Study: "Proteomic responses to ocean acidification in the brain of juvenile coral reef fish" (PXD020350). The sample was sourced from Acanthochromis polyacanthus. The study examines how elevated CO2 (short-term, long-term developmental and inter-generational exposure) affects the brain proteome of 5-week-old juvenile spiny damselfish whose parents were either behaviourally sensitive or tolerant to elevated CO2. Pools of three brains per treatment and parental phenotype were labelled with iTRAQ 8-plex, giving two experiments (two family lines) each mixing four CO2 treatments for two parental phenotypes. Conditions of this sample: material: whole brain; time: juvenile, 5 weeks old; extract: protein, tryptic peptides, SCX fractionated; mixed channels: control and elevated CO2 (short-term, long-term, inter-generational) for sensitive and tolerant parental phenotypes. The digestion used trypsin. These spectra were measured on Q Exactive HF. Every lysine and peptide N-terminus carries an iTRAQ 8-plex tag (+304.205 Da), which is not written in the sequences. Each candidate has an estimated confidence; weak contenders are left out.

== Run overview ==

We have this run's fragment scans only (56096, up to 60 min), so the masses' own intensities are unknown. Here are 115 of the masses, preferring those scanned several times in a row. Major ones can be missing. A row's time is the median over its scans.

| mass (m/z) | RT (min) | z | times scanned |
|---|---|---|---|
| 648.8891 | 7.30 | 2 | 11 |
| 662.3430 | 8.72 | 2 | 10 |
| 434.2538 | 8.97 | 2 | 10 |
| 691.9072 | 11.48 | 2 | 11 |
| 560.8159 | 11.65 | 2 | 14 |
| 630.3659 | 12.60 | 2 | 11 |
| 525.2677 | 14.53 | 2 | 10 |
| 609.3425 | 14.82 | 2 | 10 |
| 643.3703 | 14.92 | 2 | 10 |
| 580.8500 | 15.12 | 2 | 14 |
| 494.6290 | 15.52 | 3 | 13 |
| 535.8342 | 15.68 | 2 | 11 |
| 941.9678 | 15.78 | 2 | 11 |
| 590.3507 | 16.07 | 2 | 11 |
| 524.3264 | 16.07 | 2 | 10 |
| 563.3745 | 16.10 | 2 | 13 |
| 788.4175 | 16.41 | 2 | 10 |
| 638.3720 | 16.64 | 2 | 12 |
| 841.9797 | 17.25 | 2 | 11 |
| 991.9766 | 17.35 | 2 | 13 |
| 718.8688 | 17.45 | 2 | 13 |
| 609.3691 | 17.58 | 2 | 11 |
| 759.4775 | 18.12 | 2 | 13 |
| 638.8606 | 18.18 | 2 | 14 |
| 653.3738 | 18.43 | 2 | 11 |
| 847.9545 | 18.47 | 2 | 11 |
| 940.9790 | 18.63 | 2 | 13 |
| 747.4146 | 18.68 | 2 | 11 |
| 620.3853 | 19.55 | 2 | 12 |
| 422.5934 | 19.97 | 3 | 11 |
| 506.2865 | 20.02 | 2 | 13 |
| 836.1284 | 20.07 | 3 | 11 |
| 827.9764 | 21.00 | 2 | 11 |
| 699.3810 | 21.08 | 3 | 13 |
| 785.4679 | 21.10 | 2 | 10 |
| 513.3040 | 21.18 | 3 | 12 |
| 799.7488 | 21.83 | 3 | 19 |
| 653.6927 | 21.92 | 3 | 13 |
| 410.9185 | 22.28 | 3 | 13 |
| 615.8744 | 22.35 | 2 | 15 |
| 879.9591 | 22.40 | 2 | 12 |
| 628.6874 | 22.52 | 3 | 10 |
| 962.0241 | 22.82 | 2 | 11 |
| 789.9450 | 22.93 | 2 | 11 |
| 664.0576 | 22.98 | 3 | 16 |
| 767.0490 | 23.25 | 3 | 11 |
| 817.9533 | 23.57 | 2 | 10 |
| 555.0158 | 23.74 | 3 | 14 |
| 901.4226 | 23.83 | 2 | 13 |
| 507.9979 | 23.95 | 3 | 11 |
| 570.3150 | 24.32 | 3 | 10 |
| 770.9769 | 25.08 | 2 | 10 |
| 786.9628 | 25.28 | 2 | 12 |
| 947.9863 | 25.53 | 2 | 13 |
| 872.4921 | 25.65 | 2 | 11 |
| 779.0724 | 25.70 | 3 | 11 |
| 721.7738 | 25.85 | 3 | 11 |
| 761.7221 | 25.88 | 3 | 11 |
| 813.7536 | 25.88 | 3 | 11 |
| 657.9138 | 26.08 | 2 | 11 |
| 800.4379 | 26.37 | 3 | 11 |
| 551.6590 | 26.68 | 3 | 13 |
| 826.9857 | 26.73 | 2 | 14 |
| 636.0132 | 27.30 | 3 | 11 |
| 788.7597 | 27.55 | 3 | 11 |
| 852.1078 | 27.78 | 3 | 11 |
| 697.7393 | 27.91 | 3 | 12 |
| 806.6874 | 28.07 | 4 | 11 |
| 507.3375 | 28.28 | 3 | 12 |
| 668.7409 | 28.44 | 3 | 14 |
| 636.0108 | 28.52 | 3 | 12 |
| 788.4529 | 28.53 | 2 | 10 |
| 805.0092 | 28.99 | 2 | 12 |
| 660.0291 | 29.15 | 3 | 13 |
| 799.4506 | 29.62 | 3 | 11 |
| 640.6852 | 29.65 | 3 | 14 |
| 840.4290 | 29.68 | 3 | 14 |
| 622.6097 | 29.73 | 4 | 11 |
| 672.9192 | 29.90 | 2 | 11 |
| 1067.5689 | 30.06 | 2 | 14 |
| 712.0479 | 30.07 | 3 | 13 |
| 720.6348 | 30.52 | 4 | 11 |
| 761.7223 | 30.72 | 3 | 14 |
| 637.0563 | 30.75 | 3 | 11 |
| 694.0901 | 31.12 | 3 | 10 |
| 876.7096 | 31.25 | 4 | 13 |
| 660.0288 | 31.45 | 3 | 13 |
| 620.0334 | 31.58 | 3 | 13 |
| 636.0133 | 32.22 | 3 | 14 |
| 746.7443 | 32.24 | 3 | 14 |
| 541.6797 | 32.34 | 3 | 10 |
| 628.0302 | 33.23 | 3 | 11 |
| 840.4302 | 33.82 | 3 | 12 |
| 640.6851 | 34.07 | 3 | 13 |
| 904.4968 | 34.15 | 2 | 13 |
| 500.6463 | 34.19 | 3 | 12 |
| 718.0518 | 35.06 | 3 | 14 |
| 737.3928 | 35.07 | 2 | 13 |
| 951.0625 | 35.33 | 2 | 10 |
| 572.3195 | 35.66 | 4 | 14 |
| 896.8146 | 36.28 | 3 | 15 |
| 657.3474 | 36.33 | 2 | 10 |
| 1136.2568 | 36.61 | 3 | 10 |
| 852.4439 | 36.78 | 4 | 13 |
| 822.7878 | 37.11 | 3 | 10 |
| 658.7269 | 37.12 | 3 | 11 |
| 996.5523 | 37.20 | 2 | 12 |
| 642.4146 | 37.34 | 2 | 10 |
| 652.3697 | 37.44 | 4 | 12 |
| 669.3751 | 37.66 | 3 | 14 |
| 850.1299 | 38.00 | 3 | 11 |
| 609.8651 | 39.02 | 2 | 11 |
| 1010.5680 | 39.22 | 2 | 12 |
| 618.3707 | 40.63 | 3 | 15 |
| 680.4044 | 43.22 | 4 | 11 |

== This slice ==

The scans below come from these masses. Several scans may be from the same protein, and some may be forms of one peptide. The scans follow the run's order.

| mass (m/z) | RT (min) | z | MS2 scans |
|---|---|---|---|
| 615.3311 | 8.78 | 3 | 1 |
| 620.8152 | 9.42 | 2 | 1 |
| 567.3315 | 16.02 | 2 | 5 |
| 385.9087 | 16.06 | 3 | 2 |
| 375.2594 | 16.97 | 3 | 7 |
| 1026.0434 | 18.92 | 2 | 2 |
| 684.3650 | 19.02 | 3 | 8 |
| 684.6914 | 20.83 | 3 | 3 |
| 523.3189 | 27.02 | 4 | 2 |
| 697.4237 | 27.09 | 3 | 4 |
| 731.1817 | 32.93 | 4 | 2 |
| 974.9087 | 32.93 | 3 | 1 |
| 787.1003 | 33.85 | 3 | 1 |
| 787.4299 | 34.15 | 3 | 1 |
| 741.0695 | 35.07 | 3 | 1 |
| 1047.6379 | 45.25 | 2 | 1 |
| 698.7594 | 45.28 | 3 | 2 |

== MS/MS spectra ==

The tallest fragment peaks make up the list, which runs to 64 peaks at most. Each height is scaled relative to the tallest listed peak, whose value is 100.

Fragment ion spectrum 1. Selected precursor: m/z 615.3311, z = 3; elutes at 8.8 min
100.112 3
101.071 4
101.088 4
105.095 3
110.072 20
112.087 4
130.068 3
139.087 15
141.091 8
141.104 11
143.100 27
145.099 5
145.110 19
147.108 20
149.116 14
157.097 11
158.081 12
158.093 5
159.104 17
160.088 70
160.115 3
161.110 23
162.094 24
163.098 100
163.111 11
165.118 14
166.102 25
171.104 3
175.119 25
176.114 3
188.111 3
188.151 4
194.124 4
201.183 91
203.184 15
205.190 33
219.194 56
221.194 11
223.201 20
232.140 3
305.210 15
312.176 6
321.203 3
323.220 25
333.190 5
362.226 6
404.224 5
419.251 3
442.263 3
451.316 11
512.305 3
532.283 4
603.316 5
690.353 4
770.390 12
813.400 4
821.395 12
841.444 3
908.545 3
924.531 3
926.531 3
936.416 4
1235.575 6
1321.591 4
Identified fragments: 175.12 (y1 +R) | 232.14 (y2 +G) | 333.19 (y3 +T) | 404.22 (y4 +A) | 532.28 (y5 +Q) | 603.32 (y6 +A) | 690.35 (y7 +S) | 821.40 (y8 +M) | 936.42 (y9 +D) | 419.25 (b2 +GG) | 512.31 (b5(2+) +GKD) | 158.09 (y1-NH3) | 101.07 (imm. Q) | 112.09 (imm. R-NH3) | 305.21 (whole tag)
Top candidate: GGGKDMSAQATGR - 0.90
From: Alanine--tRNA ligase (AARS, A0A3Q1FTP4)

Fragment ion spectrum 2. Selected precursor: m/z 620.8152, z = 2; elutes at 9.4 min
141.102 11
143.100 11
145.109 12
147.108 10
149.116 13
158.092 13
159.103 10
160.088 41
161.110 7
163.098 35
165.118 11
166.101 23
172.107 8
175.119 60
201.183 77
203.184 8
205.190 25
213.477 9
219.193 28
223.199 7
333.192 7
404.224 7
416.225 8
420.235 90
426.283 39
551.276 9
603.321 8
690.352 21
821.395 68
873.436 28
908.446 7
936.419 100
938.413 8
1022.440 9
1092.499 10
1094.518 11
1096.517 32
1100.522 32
Compared with scan 1, this peptide measures about 603.36 Da lighter. Recurring here: that scan's y1, y4, y6, y7 and y8.
Identified fragments: 175.12 (y1 +R) | 404.22 (y4 +ATG) | 603.32 (y6 +AQ) | 690.35 (y7 +S) | 821.40 (y8 +M) | 420.24 (b1 +D) | 551.28 (b2 +M) | 908.45 (b6) | 158.09 (y1-NH3)
Top candidate: DMSAQATGR - 0.99
From: Alanine--tRNA ligase (AARS, A0A3Q1FTP4)

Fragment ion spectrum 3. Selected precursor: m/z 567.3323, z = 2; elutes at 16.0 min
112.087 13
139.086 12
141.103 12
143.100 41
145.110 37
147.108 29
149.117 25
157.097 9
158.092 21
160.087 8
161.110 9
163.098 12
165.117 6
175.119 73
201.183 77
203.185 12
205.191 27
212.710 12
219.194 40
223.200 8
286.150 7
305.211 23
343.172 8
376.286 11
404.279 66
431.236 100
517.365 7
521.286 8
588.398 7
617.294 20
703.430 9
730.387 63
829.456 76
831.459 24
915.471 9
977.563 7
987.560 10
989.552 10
Identified fragments: 175.12 (y1 +R) | 431.24 (y5) | 617.29 (y7 +AD) | 730.39 (y8 +L) | 404.28 (b1 +V) | 517.37 (b2 +L) | 588.40 (b3 +A) | 703.43 (b4 +D) | 158.09 (y1-NH3) | 286.15 (y3-NH3) | 343.17 (y4-NH3) | 376.29 (a1) | 112.09 (imm. R-NH3) | 305.21 (whole tag)
Top candidate: VLADAGGAR - 0.99
From: Elongation factor Tu (A0A3Q1FWW2)

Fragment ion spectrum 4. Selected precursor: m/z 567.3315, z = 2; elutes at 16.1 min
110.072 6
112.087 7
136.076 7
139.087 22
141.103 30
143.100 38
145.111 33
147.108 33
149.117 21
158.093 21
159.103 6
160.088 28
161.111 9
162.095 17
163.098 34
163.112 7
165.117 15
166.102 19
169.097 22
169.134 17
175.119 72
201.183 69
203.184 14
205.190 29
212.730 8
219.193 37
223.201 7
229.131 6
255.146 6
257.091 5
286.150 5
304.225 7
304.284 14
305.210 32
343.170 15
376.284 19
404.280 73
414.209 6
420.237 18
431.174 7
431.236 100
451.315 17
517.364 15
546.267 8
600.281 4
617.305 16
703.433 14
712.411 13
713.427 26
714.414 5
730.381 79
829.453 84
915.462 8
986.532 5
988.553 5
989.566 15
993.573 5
Same precursor as scan 3 and at about the same time. Recurring here: that scan's b1, b2, b4, y1, y5, y7 and y8.
Identified fragments: 175.12 (y1 +R) | 431.24 (y5) | 546.27 (y6 +D) | 617.31 (y7 +A) | 730.38 (y8 +L) | 404.28 (b1 +V) | 517.36 (b2 +L) | 703.43 (b4 +AD) | 158.09 (y1-NH3) | 229.13 (y2-NH3) | 286.15 (y3-NH3) | 343.17 (y4-NH3) | 414.21 (y5-NH3) | 600.28 (y7-NH3) | 376.28 (a1) | 112.09 (imm. R-NH3)
Top candidate: VLADAGGAR - 0.99
From: Elongation factor Tu (A0A3Q1FWW2)

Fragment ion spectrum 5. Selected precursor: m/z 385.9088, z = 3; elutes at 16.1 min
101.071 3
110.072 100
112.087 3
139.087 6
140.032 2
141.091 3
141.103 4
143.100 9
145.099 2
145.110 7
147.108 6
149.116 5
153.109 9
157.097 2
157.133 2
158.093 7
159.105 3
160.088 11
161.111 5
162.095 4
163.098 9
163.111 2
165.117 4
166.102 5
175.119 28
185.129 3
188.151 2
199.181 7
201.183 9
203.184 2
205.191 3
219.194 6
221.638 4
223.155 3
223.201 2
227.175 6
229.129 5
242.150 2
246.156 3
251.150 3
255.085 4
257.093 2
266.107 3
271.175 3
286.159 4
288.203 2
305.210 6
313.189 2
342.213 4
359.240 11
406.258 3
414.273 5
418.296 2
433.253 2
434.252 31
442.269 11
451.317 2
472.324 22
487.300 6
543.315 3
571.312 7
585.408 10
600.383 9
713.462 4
Identified fragments: 175.12 (y1 +R) | 246.16 (y2 +A) | 359.24 (y3 +L) | 472.32 (y4 +L) | 585.41 (y5 +L) | 434.25 (b1 +E) | 571.31 (b2 +H) | 286.16 (b2(2+)) | 158.09 (y1-NH3) | 229.13 (y2-NH3) | 342.21 (y3-NH3) | 406.26 (a1) | 543.32 (a2) | 157.13 (int LA-CO) | 185.13 (int LA) | 199.18 (int LL-CO) | 223.16 (int HL-CO) | 227.18 (int LL) | 251.15 (int HL) | 110.07 (imm. H) | 112.09 (imm. R-NH3) | 305.21 (whole tag)
Top candidate: EHLLLAR - 0.99
From: Elongation factor Tu (A0A3Q1FWW2)

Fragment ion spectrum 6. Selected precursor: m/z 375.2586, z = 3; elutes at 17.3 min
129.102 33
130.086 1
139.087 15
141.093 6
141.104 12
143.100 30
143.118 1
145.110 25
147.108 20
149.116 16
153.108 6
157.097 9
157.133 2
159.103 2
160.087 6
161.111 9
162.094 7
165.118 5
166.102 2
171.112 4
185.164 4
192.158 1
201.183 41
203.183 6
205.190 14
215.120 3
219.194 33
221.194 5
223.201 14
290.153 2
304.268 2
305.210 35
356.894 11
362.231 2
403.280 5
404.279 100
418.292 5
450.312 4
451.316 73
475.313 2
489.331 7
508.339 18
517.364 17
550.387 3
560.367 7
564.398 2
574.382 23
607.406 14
Identified fragments: none
Top candidate: none found

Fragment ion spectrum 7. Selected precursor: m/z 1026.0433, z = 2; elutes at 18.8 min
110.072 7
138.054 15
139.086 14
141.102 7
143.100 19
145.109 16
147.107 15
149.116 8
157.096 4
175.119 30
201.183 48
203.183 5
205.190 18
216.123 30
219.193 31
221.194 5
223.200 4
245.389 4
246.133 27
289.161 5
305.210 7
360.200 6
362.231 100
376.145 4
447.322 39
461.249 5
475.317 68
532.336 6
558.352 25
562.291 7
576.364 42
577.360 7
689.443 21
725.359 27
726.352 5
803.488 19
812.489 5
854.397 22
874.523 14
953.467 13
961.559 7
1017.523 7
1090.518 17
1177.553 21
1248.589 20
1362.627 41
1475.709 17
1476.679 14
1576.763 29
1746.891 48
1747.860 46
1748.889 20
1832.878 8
Identified fragments: 175.12 (y1 +R) | 289.16 (y2 +N) | 360.20 (y3 +A) | 461.25 (y4 +T) | 562.29 (y5 +T) | 725.36 (y6 +Y) | 854.40 (y7 +E) | 953.47 (y8 +V) | 1090.52 (y9 +H) | 1177.55 (y10 +S) | 1248.59 (y11 +A) | 1362.63 (y12 +N) | 1475.71 (y13 +I) | 1576.76 (y14 +T) | 362.23 (b1 +G) | 475.32 (b2 +I) | 576.36 (b3 +T) | 689.44 (b4 +I) | 803.49 (b5 +N) | 874.52 (b6 +A) | 961.56 (b7 +S) | 558.35 (b3-H2O) | 447.32 (a2) | 1017.52 (prec-NH3(2+)) | 110.07 (imm. H) | 305.21 (whole tag)
Top candidate: GITINASHVEYTTANR - 0.99
From: Elongation factor Tu (A0A3Q1FWW2)

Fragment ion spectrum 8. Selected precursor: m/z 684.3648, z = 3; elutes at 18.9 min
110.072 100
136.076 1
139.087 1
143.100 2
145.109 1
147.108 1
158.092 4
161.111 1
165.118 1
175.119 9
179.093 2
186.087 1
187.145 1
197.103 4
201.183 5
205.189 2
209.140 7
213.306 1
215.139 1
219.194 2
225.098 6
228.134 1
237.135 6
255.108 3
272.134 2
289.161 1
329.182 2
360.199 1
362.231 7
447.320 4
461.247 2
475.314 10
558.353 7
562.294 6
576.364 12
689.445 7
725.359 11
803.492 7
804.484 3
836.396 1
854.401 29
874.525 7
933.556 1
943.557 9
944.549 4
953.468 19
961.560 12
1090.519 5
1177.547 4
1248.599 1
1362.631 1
Same neutral mass as scan 7, at another charge and at about the same time. Shared peaks include scan 7's y5, y6, y7, y8, y9, y10, y11 and y12.
Identified fragments: 175.12 (y1 +R) | 289.16 (y2 +N) | 360.20 (y3 +A) | 461.25 (y4 +T) | 562.29 (y5 +T) | 725.36 (y6 +Y) | 854.40 (y7 +E) | 953.47 (y8 +V) | 1090.52 (y9 +H) | 1177.55 (y10 +S) | 1248.60 (y11 +A) | 1362.63 (y12 +N) | 362.23 (b1 +G) | 475.31 (b2 +I) | 576.36 (b3 +T) | 689.45 (b4 +I) | 803.49 (b5 +N) | 874.53 (b6 +A) | 961.56 (b7 +S) | 158.09 (y1-NH3) | 272.13 (y2-NH3) | 836.40 (y7-H2O) | 558.35 (b3-H2O) | 943.56 (b7-H2O) | 944.55 (b7-NH3) | 447.32 (a2) | 186.09 (int NA) | 187.15 (int IT-CO) | 197.10 (int SH-CO) | 209.14 (int HV-CO) | 215.14 (int IT) | 225.10 (int SH) | 228.13 (int IN) | 237.14 (int HV) | 329.18 (int TIN) | 110.07 (imm. H) | 136.08 (imm. Y)
Top candidate: GITINASHVEYTTANR - 0.99
From: Elongation factor Tu (A0A3Q1FWW2)

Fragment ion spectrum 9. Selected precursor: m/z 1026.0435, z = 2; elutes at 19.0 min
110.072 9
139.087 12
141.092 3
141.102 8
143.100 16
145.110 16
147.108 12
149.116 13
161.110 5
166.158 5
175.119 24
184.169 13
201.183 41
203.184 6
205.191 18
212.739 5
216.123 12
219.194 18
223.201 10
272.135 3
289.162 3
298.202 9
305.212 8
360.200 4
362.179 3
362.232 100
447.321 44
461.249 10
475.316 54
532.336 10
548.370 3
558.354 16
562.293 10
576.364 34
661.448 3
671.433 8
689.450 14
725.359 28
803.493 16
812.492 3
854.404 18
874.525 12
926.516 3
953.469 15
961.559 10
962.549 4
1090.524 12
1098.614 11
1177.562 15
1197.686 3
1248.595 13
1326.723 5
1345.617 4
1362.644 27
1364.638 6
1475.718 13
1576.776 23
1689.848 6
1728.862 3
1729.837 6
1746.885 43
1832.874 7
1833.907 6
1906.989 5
The same neutral mass as scan 8, at another charge and at about the same time. The peaks in common include that scan's y5, y6, y7, y8, y9, y10, y11 and y12.
Identified fragments: 175.12 (y1 +R) | 289.16 (y2 +N) | 360.20 (y3 +A) | 461.25 (y4 +T) | 562.29 (y5 +T) | 725.36 (y6 +Y) | 854.40 (y7 +E) | 953.47 (y8 +V) | 1090.52 (y9 +H) | 1177.56 (y10 +S) | 1248.60 (y11 +A) | 1362.64 (y12 +N) | 1475.72 (y13 +I) | 1576.78 (y14 +T) | 1689.85 (y15 +I) | 362.23 (b1 +G) | 475.32 (b2 +I) | 576.36 (b3 +T) | 689.45 (b4 +I) | 803.49 (b5 +N) | 874.53 (b6 +A) | 961.56 (b7 +S) | 1098.61 (b8 +H) | 1197.69 (b9 +V) | 1326.72 (b10 +E) | 272.14 (y2-NH3) | 1345.62 (y12-NH3) | 558.35 (b3-H2O) | 671.43 (b4-H2O) | 447.32 (a2) | 548.37 (a3) | 110.07 (imm. H) | 305.21 (whole tag)
Top candidate: GITINASHVEYTTANR - 0.99
From: Elongation factor Tu (A0A3Q1FWW2)

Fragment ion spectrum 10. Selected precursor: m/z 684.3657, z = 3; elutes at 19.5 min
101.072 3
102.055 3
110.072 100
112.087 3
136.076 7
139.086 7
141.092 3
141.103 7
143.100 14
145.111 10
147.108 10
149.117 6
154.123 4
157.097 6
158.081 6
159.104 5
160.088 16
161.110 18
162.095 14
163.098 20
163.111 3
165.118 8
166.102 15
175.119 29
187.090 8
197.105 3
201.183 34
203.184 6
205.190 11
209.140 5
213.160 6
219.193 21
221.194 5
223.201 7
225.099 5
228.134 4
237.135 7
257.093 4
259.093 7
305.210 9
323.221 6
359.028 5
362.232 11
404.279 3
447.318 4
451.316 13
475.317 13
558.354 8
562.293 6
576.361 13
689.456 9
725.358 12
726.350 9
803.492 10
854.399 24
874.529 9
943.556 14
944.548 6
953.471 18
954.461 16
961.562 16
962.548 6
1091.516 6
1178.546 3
The same precursor as scan 8. Shared peaks include scan 8's b5, b6, b7, y1, y5, y6, y7 and y8.
Identified fragments: 175.12 (y1 +R) | 562.29 (y5) | 725.36 (y6 +Y) | 854.40 (y7 +E) | 953.47 (y8 +V) | 362.23 (b1 +G) | 475.32 (b2 +I) | 576.36 (b3 +T) | 689.46 (b4 +I) | 803.49 (b5 +N) | 874.53 (b6 +A) | 961.56 (b7 +S) | 558.35 (b3-H2O) | 943.56 (b7-H2O) | 447.32 (a2) | 197.11 (int SH-CO) | 209.14 (int HV-CO) | 225.10 (int SH) | 228.13 (int IN) | 237.14 (int HV) | 102.06 (imm. E) | 110.07 (imm. H) | 112.09 (imm. R-NH3) | 136.08 (imm. Y) | 305.21 (whole tag)
Top candidate: GITINASHVEYTTANR - 0.99
From: Elongation factor Tu (A0A3Q1FWW2)

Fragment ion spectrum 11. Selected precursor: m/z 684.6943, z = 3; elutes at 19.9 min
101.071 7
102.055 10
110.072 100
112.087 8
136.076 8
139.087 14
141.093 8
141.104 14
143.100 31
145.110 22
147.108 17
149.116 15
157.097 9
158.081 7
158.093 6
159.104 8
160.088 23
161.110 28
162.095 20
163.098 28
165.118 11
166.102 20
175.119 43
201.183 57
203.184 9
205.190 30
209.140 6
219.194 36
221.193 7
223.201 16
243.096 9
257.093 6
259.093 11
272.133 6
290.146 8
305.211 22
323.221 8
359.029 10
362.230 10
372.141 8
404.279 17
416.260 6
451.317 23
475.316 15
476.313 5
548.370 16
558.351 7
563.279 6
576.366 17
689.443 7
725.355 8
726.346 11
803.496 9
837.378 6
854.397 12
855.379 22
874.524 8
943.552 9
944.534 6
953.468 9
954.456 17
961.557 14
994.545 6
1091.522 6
Compared with scan 10, the neutral mass is about 0.99 Da heavier. Shared peaks include that scan's b1, b2, b3, b4, b5, b6, b7 and y1. Shifted by that mass: that scan's y5 to 563.28, y6 to 726.35, y7 to 855.38, y8 to 954.46.
Identified fragments: 175.12 (y1 +R) | 290.15 (y2 +N(+0.98)) | 563.28 (y5 +TTA) | 726.35 (y6 +Y) | 855.38 (y7 +E) | 954.46 (y8 +V) | 1091.52 (y9 +H) | 362.23 (b1 +G) | 475.32 (b2 +I) | 576.37 (b3 +T) | 689.44 (b4 +I) | 803.50 (b5 +N) | 874.52 (b6 +A) | 961.56 (b7 +S) | 158.09 (y1-NH3) | 272.13 (y2-H2O) | 837.38 (y7-H2O) | 558.35 (b3-H2O) | 943.55 (b7-H2O) | 944.53 (b7-NH3) | 548.37 (a3) | 102.06 (imm. E) | 110.07 (imm. H) | 112.09 (imm. R-NH3) | 136.08 (imm. Y) | 305.21 (whole tag)
Top candidate: GITINASHVEYTTAN(+0.98)R - 0.98
From: Elongation factor Tu (A0A3Q1FWW2)

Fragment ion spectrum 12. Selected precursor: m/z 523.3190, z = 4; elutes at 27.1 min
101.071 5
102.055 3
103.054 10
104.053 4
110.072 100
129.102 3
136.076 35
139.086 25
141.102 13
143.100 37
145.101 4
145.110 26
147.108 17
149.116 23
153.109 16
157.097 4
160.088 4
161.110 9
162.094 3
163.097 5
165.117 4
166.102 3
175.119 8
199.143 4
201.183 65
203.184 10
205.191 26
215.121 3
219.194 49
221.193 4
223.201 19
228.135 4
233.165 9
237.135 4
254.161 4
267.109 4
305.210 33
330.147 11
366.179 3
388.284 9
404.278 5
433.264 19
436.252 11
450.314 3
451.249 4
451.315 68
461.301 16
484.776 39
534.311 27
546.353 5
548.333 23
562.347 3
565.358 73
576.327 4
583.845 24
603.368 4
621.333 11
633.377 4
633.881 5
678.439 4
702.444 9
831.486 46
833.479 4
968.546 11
Identified fragments: 451.32 (y1 +K) | 565.36 (y2 +N) | 678.44 (y3 +I) | 433.26 (b1 +Q) | 546.35 (b2 +I) | 603.37 (b3 +G) | 702.44 (b4 +V) | 831.49 (b5 +E) | 968.55 (b6 +H) | 484.78 (b6(2+)) | 534.31 (b7(2+) +V) | 583.85 (b8(2+) +V) | 633.38 (b9(2+) +V) | 548.33 (y2-NH3) | 129.10 (int GV-CO) | 157.10 (int GV) | 199.14 (int VV) | 228.14 (int IN) | 237.14 (int HV) | 267.11 (int EH) | 101.07 (imm. Q) | 102.06 (imm. E) | 110.07 (imm. H) | 305.21 (whole tag) | 633.88 (b9(2+) isotope)
Top candidate: QIGVEHVVVFINK - 0.99
From: Elongation factor Tu (A0A3Q1FWW2)

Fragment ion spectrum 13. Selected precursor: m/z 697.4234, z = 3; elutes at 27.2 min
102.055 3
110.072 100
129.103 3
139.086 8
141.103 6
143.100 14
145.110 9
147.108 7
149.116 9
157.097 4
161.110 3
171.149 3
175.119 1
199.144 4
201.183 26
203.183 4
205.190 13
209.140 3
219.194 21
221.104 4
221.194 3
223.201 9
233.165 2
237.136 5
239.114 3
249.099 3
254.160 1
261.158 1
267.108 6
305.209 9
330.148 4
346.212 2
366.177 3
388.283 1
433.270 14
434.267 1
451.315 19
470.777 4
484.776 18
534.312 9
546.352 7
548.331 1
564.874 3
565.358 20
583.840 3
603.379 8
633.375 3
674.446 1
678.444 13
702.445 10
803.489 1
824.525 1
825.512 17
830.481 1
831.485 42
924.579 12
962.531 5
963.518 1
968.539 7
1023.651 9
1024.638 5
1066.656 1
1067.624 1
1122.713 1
Same neutral mass as scan 12, at another charge and at about the same time. Shared peaks include that scan's b6, b6(2+), b7(2+), b8(2+), b9(2+), y1, y2 and y3.
Identified fragments: 451.32 (y1 +K) | 565.36 (y2 +N) | 678.44 (y3 +I) | 825.51 (y4 +F) | 924.58 (y5 +V) | 1023.65 (y6 +V) | 1122.71 (y7 +V) | 433.27 (b1 +Q) | 546.35 (b2 +I) | 603.38 (b3 +G) | 702.45 (b4 +V) | 831.49 (b5 +E) | 968.54 (b6 +H) | 484.78 (b6(2+)) | 1067.62 (b7 +V) | 534.31 (b7(2+)) | 583.84 (b8(2+) +V) | 633.38 (b9(2+) +V) | 548.33 (y2-NH3) | 674.45 (a4) | 803.49 (a5) | 129.10 (int GV-CO) | 157.10 (int GV) | 171.15 (int VV-CO) | 199.14 (int VV) | 209.14 (int HV-CO) | 233.17 (int FI-CO) | 237.14 (int HV) | 239.11 (int EH-CO) | 249.10 (int EH-H2O) | 261.16 (int FI) | 267.11 (int EH) | 346.21 (int VVF) | 366.18 (int VEH) | 102.06 (imm. E) | 110.07 (imm. H) | 305.21 (whole tag)
Top candidate: QIGVEHVVVFINK - 0.99
From: Elongation factor Tu (A0A3Q1FWW2)

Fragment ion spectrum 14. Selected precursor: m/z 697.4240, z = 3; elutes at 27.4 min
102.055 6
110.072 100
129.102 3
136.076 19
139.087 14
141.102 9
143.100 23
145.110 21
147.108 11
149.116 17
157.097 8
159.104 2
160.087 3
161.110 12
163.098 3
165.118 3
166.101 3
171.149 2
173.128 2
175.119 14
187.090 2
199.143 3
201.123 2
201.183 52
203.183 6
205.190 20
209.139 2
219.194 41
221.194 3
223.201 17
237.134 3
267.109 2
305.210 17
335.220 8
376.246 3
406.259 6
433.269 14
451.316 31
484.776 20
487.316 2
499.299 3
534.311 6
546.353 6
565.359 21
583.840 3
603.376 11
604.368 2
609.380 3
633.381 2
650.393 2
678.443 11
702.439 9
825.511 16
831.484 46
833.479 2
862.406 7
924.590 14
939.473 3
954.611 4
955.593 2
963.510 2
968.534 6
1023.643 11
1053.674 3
The same precursor as scan 13 and at about the same time. Shared peaks include that scan's b8(2+), b9(2+), y1, y2, y3, y4, y5 and y6.
Identified fragments: 451.32 (y1 +K) | 565.36 (y2 +N) | 678.44 (y3 +I) | 825.51 (y4 +F) | 924.59 (y5 +V) | 1023.64 (y6 +V) | 433.27 (b1 +Q) | 546.35 (b2 +I) | 603.38 (b3 +G) | 702.44 (b4 +V) | 831.48 (b5 +E) | 968.53 (b6 +H) | 484.78 (b6(2+)) | 534.31 (b7(2+) +V) | 583.84 (b8(2+) +V) | 633.38 (b9(2+) +V) | 129.10 (int GV-CO) | 157.10 (int GV) | 171.15 (int VV-CO) | 199.14 (int VV) | 209.14 (int HV-CO) | 237.13 (int HV) | 267.11 (int EH) | 102.06 (imm. E) | 110.07 (imm. H) | 305.21 (whole tag)
Top candidate: QIGVEHVVVFINK - 0.99
From: Elongation factor Tu (A0A3Q1FWW2)

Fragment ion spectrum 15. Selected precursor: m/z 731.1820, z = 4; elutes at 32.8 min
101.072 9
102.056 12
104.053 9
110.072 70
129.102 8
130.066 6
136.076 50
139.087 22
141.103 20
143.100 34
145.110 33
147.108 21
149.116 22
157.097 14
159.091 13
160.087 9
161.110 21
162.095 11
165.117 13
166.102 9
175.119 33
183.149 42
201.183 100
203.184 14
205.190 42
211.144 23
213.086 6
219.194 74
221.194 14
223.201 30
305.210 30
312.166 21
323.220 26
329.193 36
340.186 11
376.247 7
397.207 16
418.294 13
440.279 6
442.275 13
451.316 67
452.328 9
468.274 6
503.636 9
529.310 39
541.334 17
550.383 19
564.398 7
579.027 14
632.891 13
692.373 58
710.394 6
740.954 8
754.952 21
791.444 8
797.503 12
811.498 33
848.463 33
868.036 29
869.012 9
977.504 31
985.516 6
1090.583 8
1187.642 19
Identified fragments: 175.12 (y1 +R) | 329.19 (y3 +PG) | 442.28 (y4 +I) | 529.31 (y5 +S) | 692.37 (y6 +Y) | 791.44 (y7 +V) | 848.46 (y8 +G) | 977.50 (y9 +E) | 1090.58 (y10 +I) | 1187.64 (y11 +P) | 632.89 (b5(2+)) | 754.95 (b7(2+) +PF) | 503.64 (b7(3+)) | 811.50 (b8(2+) +L) | 541.33 (b8(3+)) | 868.04 (b9(2+) +L) | 579.03 (b9(3+)) | 312.17 (y3-NH3) | 340.19 (int PIE) | 397.21 (int PIEG) | 102.06 (imm. E) | 136.08 (imm. Y) | 305.21 (whole tag)
Top candidate: RELEKPFLLPIEGVYSIPGR - 0.99
From: Elongation factor Tu (A0A3Q1FWW2)

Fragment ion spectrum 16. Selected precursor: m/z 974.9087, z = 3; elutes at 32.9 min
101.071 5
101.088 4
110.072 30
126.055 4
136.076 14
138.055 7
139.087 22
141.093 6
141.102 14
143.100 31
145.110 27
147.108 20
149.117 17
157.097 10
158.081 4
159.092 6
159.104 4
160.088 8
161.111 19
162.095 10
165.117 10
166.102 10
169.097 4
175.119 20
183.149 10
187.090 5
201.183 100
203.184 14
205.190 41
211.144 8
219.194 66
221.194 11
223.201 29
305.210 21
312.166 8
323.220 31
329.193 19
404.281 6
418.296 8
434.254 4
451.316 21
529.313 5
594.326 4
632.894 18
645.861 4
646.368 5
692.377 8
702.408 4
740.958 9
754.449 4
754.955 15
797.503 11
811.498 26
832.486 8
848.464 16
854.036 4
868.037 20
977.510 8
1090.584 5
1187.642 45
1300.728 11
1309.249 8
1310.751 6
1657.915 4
Identified fragments: 175.12 (y1 +R) | 329.19 (y3 +PG) | 529.31 (y5 +SI) | 692.38 (y6 +Y) | 848.46 (y8 +GV) | 977.51 (y9 +E) | 1090.58 (y10 +I) | 1187.64 (y11 +P) | 594.33 (y11(2+)) | 1300.73 (y12 +L) | 1657.92 (y15 +PFL) | 832.49 (b4) | 632.89 (b5(2+) +K) | 754.96 (b7(2+) +PF) | 811.50 (b8(2+) +L) | 868.04 (b9(2+) +L) | 312.17 (y3-NH3) | 136.08 (imm. Y) | 305.21 (whole tag)
Top candidate: RELEKPFLLPIEGVYSIPGR isolated at M+1 - 0.99
From: Elongation factor Tu (A0A3Q1FWW2)

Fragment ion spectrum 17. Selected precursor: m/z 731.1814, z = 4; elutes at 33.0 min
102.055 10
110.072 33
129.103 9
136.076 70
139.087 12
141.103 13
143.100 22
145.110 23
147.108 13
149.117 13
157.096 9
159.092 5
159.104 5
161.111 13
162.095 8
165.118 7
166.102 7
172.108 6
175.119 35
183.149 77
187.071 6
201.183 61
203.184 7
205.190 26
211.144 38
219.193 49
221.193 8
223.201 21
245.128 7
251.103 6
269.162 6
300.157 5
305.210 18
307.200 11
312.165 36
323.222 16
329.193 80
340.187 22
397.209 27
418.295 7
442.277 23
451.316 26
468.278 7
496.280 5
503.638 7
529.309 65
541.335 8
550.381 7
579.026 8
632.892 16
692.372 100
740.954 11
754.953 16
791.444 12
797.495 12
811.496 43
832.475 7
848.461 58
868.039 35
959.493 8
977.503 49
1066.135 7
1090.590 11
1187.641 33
The same precursor as scan 15 and at about the same time. The peaks in common include scan 15's y4, y5, y6, y7, y8, y9, y10 and y11.
Identified fragments: 175.12 (y1 +R) | 329.19 (y3 +PG) | 442.28 (y4 +I) | 529.31 (y5 +S) | 692.37 (y6 +Y) | 791.44 (y7 +V) | 848.46 (y8 +G) | 977.50 (y9 +E) | 1090.59 (y10 +I) | 1187.64 (y11 +P) | 832.48 (b4) | 632.89 (b5(2+) +K) | 754.95 (b7(2+) +PF) | 503.64 (b7(3+)) | 811.50 (b8(2+) +L) | 541.34 (b8(3+)) | 868.04 (b9(2+) +L) | 579.03 (b9(3+)) | 1066.14 (b13(2+)) | 312.17 (y3-NH3) | 959.49 (y9-H2O) | 129.10 (int GV-CO) | 157.10 (int GV) | 183.15 (int LP-CO) | 187.07 (int EG) | 211.14 (int LP) | 245.13 (int PF) | 251.10 (int YS) | 300.16 (int IEG) | 340.19 (int PIE) | 397.21 (int PIEG) | 496.28 (int PIEGV) | 102.06 (imm. E) | 136.08 (imm. Y) | 305.21 (whole tag)
Top candidate: RELEKPFLLPIEGVYSIPGR - 0.99
From: Elongation factor Tu (A0A3Q1FWW2)

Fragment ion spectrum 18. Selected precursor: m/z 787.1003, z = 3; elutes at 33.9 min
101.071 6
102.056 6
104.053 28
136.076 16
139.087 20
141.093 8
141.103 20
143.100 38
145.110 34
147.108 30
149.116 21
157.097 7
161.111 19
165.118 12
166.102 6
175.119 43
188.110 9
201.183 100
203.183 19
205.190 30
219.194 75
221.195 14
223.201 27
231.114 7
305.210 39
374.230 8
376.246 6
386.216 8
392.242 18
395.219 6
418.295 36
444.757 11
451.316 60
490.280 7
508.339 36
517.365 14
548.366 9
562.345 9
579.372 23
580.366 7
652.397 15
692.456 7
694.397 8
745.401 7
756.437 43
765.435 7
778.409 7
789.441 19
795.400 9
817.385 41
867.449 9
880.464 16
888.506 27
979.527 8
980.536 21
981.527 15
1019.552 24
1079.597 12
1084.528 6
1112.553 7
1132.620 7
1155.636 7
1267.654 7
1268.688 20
Identified fragments: 451.32 (y1 +K) | 508.34 (y2 +G) | 579.37 (y3 +A) | 694.40 (y4 +D) | 765.44 (y5 +A) | 880.46 (y6 +D) | 979.53 (y7 +V) | 392.24 (b1 +S) | 789.44 (b5) | 888.51 (b6 +V) | 1019.55 (b7 +M) | 1132.62 (b8 +L) | 562.35 (y3-NH3) | 101.07 (imm. Q) | 104.05 (imm. M) | 305.21 (whole tag)
Top candidate: SPQTAVMLFTVDADAGK - 0.99
From: Alanine--tRNA ligase (AARS, A0A3Q1FTP4)

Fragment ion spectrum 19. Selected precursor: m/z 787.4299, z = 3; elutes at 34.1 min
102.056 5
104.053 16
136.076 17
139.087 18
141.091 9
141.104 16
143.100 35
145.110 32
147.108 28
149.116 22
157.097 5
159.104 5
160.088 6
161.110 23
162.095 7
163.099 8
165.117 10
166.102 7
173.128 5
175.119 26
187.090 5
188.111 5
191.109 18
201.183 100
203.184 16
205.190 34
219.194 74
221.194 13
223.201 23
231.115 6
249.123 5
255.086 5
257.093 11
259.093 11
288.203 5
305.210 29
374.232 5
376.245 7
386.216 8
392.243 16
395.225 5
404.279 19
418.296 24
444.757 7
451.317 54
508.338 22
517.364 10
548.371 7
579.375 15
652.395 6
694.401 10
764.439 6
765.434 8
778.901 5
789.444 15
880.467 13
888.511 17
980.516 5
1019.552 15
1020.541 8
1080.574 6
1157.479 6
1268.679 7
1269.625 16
Identified fragments: 451.32 (y1 +K) | 508.34 (y2 +G) | 579.38 (y3 +A) | 694.40 (y4 +D) | 765.43 (y5 +A) | 880.47 (y6 +D) | 1080.57 (y8 +TV) | 392.24 (b1 +S) | 789.44 (b5) | 888.51 (b6 +V) | 1019.55 (b7 +M) | 104.05 (imm. M) | 305.21 (whole tag)
Top candidate: SPQTAVMLFTVDADAGK isolated at M+1 - 0.99
From: Alanine--tRNA ligase (AARS, A0A3Q1FTP4)

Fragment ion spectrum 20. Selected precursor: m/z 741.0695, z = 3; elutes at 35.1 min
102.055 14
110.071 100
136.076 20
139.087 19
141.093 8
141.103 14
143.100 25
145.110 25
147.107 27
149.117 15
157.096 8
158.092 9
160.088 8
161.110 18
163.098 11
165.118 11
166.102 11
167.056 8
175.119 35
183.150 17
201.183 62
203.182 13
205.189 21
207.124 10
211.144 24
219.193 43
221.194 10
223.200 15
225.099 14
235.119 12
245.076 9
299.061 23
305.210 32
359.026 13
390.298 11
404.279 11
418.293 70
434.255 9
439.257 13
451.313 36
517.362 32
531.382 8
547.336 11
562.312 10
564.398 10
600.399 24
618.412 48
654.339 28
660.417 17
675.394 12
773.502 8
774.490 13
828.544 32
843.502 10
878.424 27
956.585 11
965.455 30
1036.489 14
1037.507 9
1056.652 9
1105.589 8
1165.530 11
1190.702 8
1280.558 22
Identified fragments: 175.12 (y1 +R) | 654.34 (y6) | 878.42 (y8 +HS) | 965.46 (y9 +S) | 1036.49 (y10 +A) | 1165.53 (y11 +E) | 1280.56 (y12 +D) | 418.29 (b1 +I) | 517.36 (b2 +V) | 618.41 (b3 +T) | 828.54 (b5 +PL) | 1056.65 (b7 +ID) | 158.09 (y1-NH3) | 600.40 (b3-H2O) | 390.30 (a1) | 102.06 (imm. E) | 110.07 (imm. H) | 305.21 (whole tag)
Top candidate: IVTPLIDEASHSGFAGFR - 0.99
From: Phosphodiesterase (A0A3Q1GHE2)

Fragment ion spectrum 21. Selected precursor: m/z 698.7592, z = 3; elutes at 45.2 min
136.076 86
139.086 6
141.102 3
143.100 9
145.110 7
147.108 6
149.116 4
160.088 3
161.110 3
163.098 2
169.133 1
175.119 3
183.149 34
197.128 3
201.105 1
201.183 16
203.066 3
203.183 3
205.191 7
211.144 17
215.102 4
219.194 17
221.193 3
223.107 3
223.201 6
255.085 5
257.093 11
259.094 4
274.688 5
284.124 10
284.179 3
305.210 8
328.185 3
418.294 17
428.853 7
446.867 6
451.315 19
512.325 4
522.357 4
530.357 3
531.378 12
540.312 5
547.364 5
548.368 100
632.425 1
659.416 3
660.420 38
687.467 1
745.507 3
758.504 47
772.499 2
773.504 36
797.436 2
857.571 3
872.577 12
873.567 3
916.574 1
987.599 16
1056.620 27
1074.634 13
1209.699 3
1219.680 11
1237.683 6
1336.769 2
Identified fragments: 451.32 (y1 +K) | 548.37 (y2 +P) | 274.69 (y2(2+)) | 758.50 (y4 +PL) | 857.57 (y5 +V) | 418.29 (b1 +L) | 531.38 (b2 +L) | 660.42 (b3 +E) | 773.50 (b4 +I) | 872.58 (b5 +V) | 987.60 (b6 +D) | 1074.63 (b7 +S) | 1237.68 (b8 +Y) | 1336.77 (b9 +V) | 530.36 (y2-H2O) | 1056.62 (b7-H2O) | 1219.68 (b8-H2O) | 632.43 (a3) | 745.51 (a4) | 1209.70 (a8) | 169.13 (int VP-CO) | 183.15 (int PL-CO) | 197.13 (int VP) | 203.07 (int DS) | 211.14 (int PL) | 215.10 (int VD) | 328.19 (int IVD) | 136.08 (imm. Y) | 305.21 (whole tag)
Top candidate: LLEIVDSYVPLPK - 0.99
From: Elongation factor Tu (A0A3Q1FWW2)

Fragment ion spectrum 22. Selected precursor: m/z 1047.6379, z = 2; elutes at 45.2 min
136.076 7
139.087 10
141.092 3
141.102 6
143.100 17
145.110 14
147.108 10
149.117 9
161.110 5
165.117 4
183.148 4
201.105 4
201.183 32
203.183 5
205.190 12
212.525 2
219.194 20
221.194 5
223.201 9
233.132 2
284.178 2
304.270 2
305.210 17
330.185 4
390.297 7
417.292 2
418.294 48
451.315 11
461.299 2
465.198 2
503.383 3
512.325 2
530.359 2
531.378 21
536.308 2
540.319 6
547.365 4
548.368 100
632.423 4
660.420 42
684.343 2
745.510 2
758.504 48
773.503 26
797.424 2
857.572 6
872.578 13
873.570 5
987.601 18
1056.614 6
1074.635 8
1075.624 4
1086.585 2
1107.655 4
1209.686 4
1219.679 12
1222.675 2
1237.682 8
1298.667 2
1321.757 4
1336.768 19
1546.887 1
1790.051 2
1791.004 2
Same neutral mass as scan 21, at another charge and at about the same time. Recurring here: scan 21's b6, b7, b8, b9, y1, y2, y4 and y5.
Identified fragments: 451.32 (y1 +K) | 548.37 (y2 +P) | 758.50 (y4 +PL) | 857.57 (y5 +V) | 1107.66 (y7 +SY) | 1321.76 (y9 +VD) | 418.29 (b1 +L) | 531.38 (b2 +L) | 660.42 (b3 +E) | 773.50 (b4 +I) | 872.58 (b5 +V) | 987.60 (b6 +D) | 1074.64 (b7 +S) | 1237.68 (b8 +Y) | 1336.77 (b9 +V) | 1546.89 (b11 +PL) | 530.36 (y2-H2O) | 1056.61 (b7-H2O) | 1219.68 (b8-H2O) | 390.30 (a1) | 503.38 (a2) | 632.42 (a3) | 745.51 (a4) | 465.20 (int VDSY) | 136.08 (imm. Y) | 305.21 (whole tag)
Top candidate: LLEIVDSYVPLPK - 0.99
From: Elongation factor Tu (A0A3Q1FWW2)

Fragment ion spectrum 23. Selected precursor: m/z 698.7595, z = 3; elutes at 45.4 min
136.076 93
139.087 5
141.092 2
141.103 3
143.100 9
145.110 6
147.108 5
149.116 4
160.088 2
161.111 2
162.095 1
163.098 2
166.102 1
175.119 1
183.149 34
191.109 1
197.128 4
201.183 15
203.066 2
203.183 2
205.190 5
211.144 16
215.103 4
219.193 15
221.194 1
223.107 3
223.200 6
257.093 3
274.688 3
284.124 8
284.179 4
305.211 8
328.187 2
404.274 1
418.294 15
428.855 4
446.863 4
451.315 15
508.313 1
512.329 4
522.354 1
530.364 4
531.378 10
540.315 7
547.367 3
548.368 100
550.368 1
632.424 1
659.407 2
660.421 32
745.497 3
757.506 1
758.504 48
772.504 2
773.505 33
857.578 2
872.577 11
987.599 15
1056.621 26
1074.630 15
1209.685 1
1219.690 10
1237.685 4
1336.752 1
Same precursor as scan 21 and at about the same time. Shared peaks include that scan's b7, b8, b9, y1, y2, y2(2+), y4 and y5.
Identified fragments: 451.32 (y1 +K) | 548.37 (y2 +P) | 274.69 (y2(2+)) | 758.50 (y4 +PL) | 857.58 (y5 +V) | 418.29 (b1 +L) | 531.38 (b2 +L) | 660.42 (b3 +E) | 773.51 (b4 +I) | 872.58 (b5 +V) | 987.60 (b6 +D) | 1074.63 (b7 +S) | 1237.69 (b8 +Y) | 1336.75 (b9 +V) | 1056.62 (b7-H2O) | 1219.69 (b8-H2O) | 632.42 (a3) | 183.15 (int PL-CO) | 197.13 (int VP) | 203.07 (int DS) | 211.14 (int PL) | 215.10 (int VD) | 328.19 (int IVD) | 136.08 (imm. Y) | 305.21 (whole tag)
Top candidate: LLEIVDSYVPLPK - 0.99
From: Elongation factor Tu (A0A3Q1FWW2)

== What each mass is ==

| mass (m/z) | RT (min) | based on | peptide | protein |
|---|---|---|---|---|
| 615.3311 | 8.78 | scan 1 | GGGKDMSAQATGR | AARS |
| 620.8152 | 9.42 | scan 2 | DMSAQATGR | AARS |
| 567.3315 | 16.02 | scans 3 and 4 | VLADAGGAR | Elongation factor Tu (A0A3Q1FWW2) |
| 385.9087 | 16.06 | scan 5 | EHLLLAR | Elongation factor Tu (A0A3Q1FWW2) |
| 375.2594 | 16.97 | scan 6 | unknown | - |
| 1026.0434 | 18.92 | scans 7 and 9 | GITINASHVEYTTANR | Elongation factor Tu (A0A3Q1FWW2) |
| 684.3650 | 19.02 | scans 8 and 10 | GITINASHVEYTTANR | Elongation factor Tu (A0A3Q1FWW2) |
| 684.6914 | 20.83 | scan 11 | GITINASHVEYTTAN(+0.98)R | Elongation factor Tu (A0A3Q1FWW2) |
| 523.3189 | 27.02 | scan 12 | QIGVEHVVVFINK | Elongation factor Tu (A0A3Q1FWW2) |
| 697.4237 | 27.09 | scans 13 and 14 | QIGVEHVVVFINK | Elongation factor Tu (A0A3Q1FWW2) |
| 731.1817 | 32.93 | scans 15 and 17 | RELEKPFLLPIEGVYSIPGR | Elongation factor Tu (A0A3Q1FWW2) |
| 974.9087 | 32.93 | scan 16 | RELEKPFLLPIEGVYSIPGR isolated at M+1 | Elongation factor Tu (A0A3Q1FWW2) |
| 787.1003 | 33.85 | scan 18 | SPQTAVMLFTVDADAGK | AARS |
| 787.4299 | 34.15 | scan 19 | SPQTAVMLFTVDADAGK isolated at M+1 | AARS |
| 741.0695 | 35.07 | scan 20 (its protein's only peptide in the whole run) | IVTPLIDEASHSGFAGFR | Phosphodiesterase (A0A3Q1GHE2) (rests on one peptide) |
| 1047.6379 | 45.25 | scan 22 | LLEIVDSYVPLPK | Elongation factor Tu (A0A3Q1FWW2) |
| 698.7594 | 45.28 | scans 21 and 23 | LLEIVDSYVPLPK | Elongation factor Tu (A0A3Q1FWW2) |

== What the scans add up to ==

- Scans 1, 2, 18 and 19: 3 peptides of Alanine--tRNA ligase (AARS, A0A3Q1FTP4). These scans cover residues 882-898 and 931-943 of its 966 residues.
- Scans 3, 4, 5, 7, 8, 9, 10, 11, 12, 13, 14, 15, 16, 17, 21, 22 and 23: 6 peptides of Elongation factor Tu (A0A3Q1FWW2). These scans cover residues 75-83, 100-115, 158-177 and 234-266 of its 446 residues.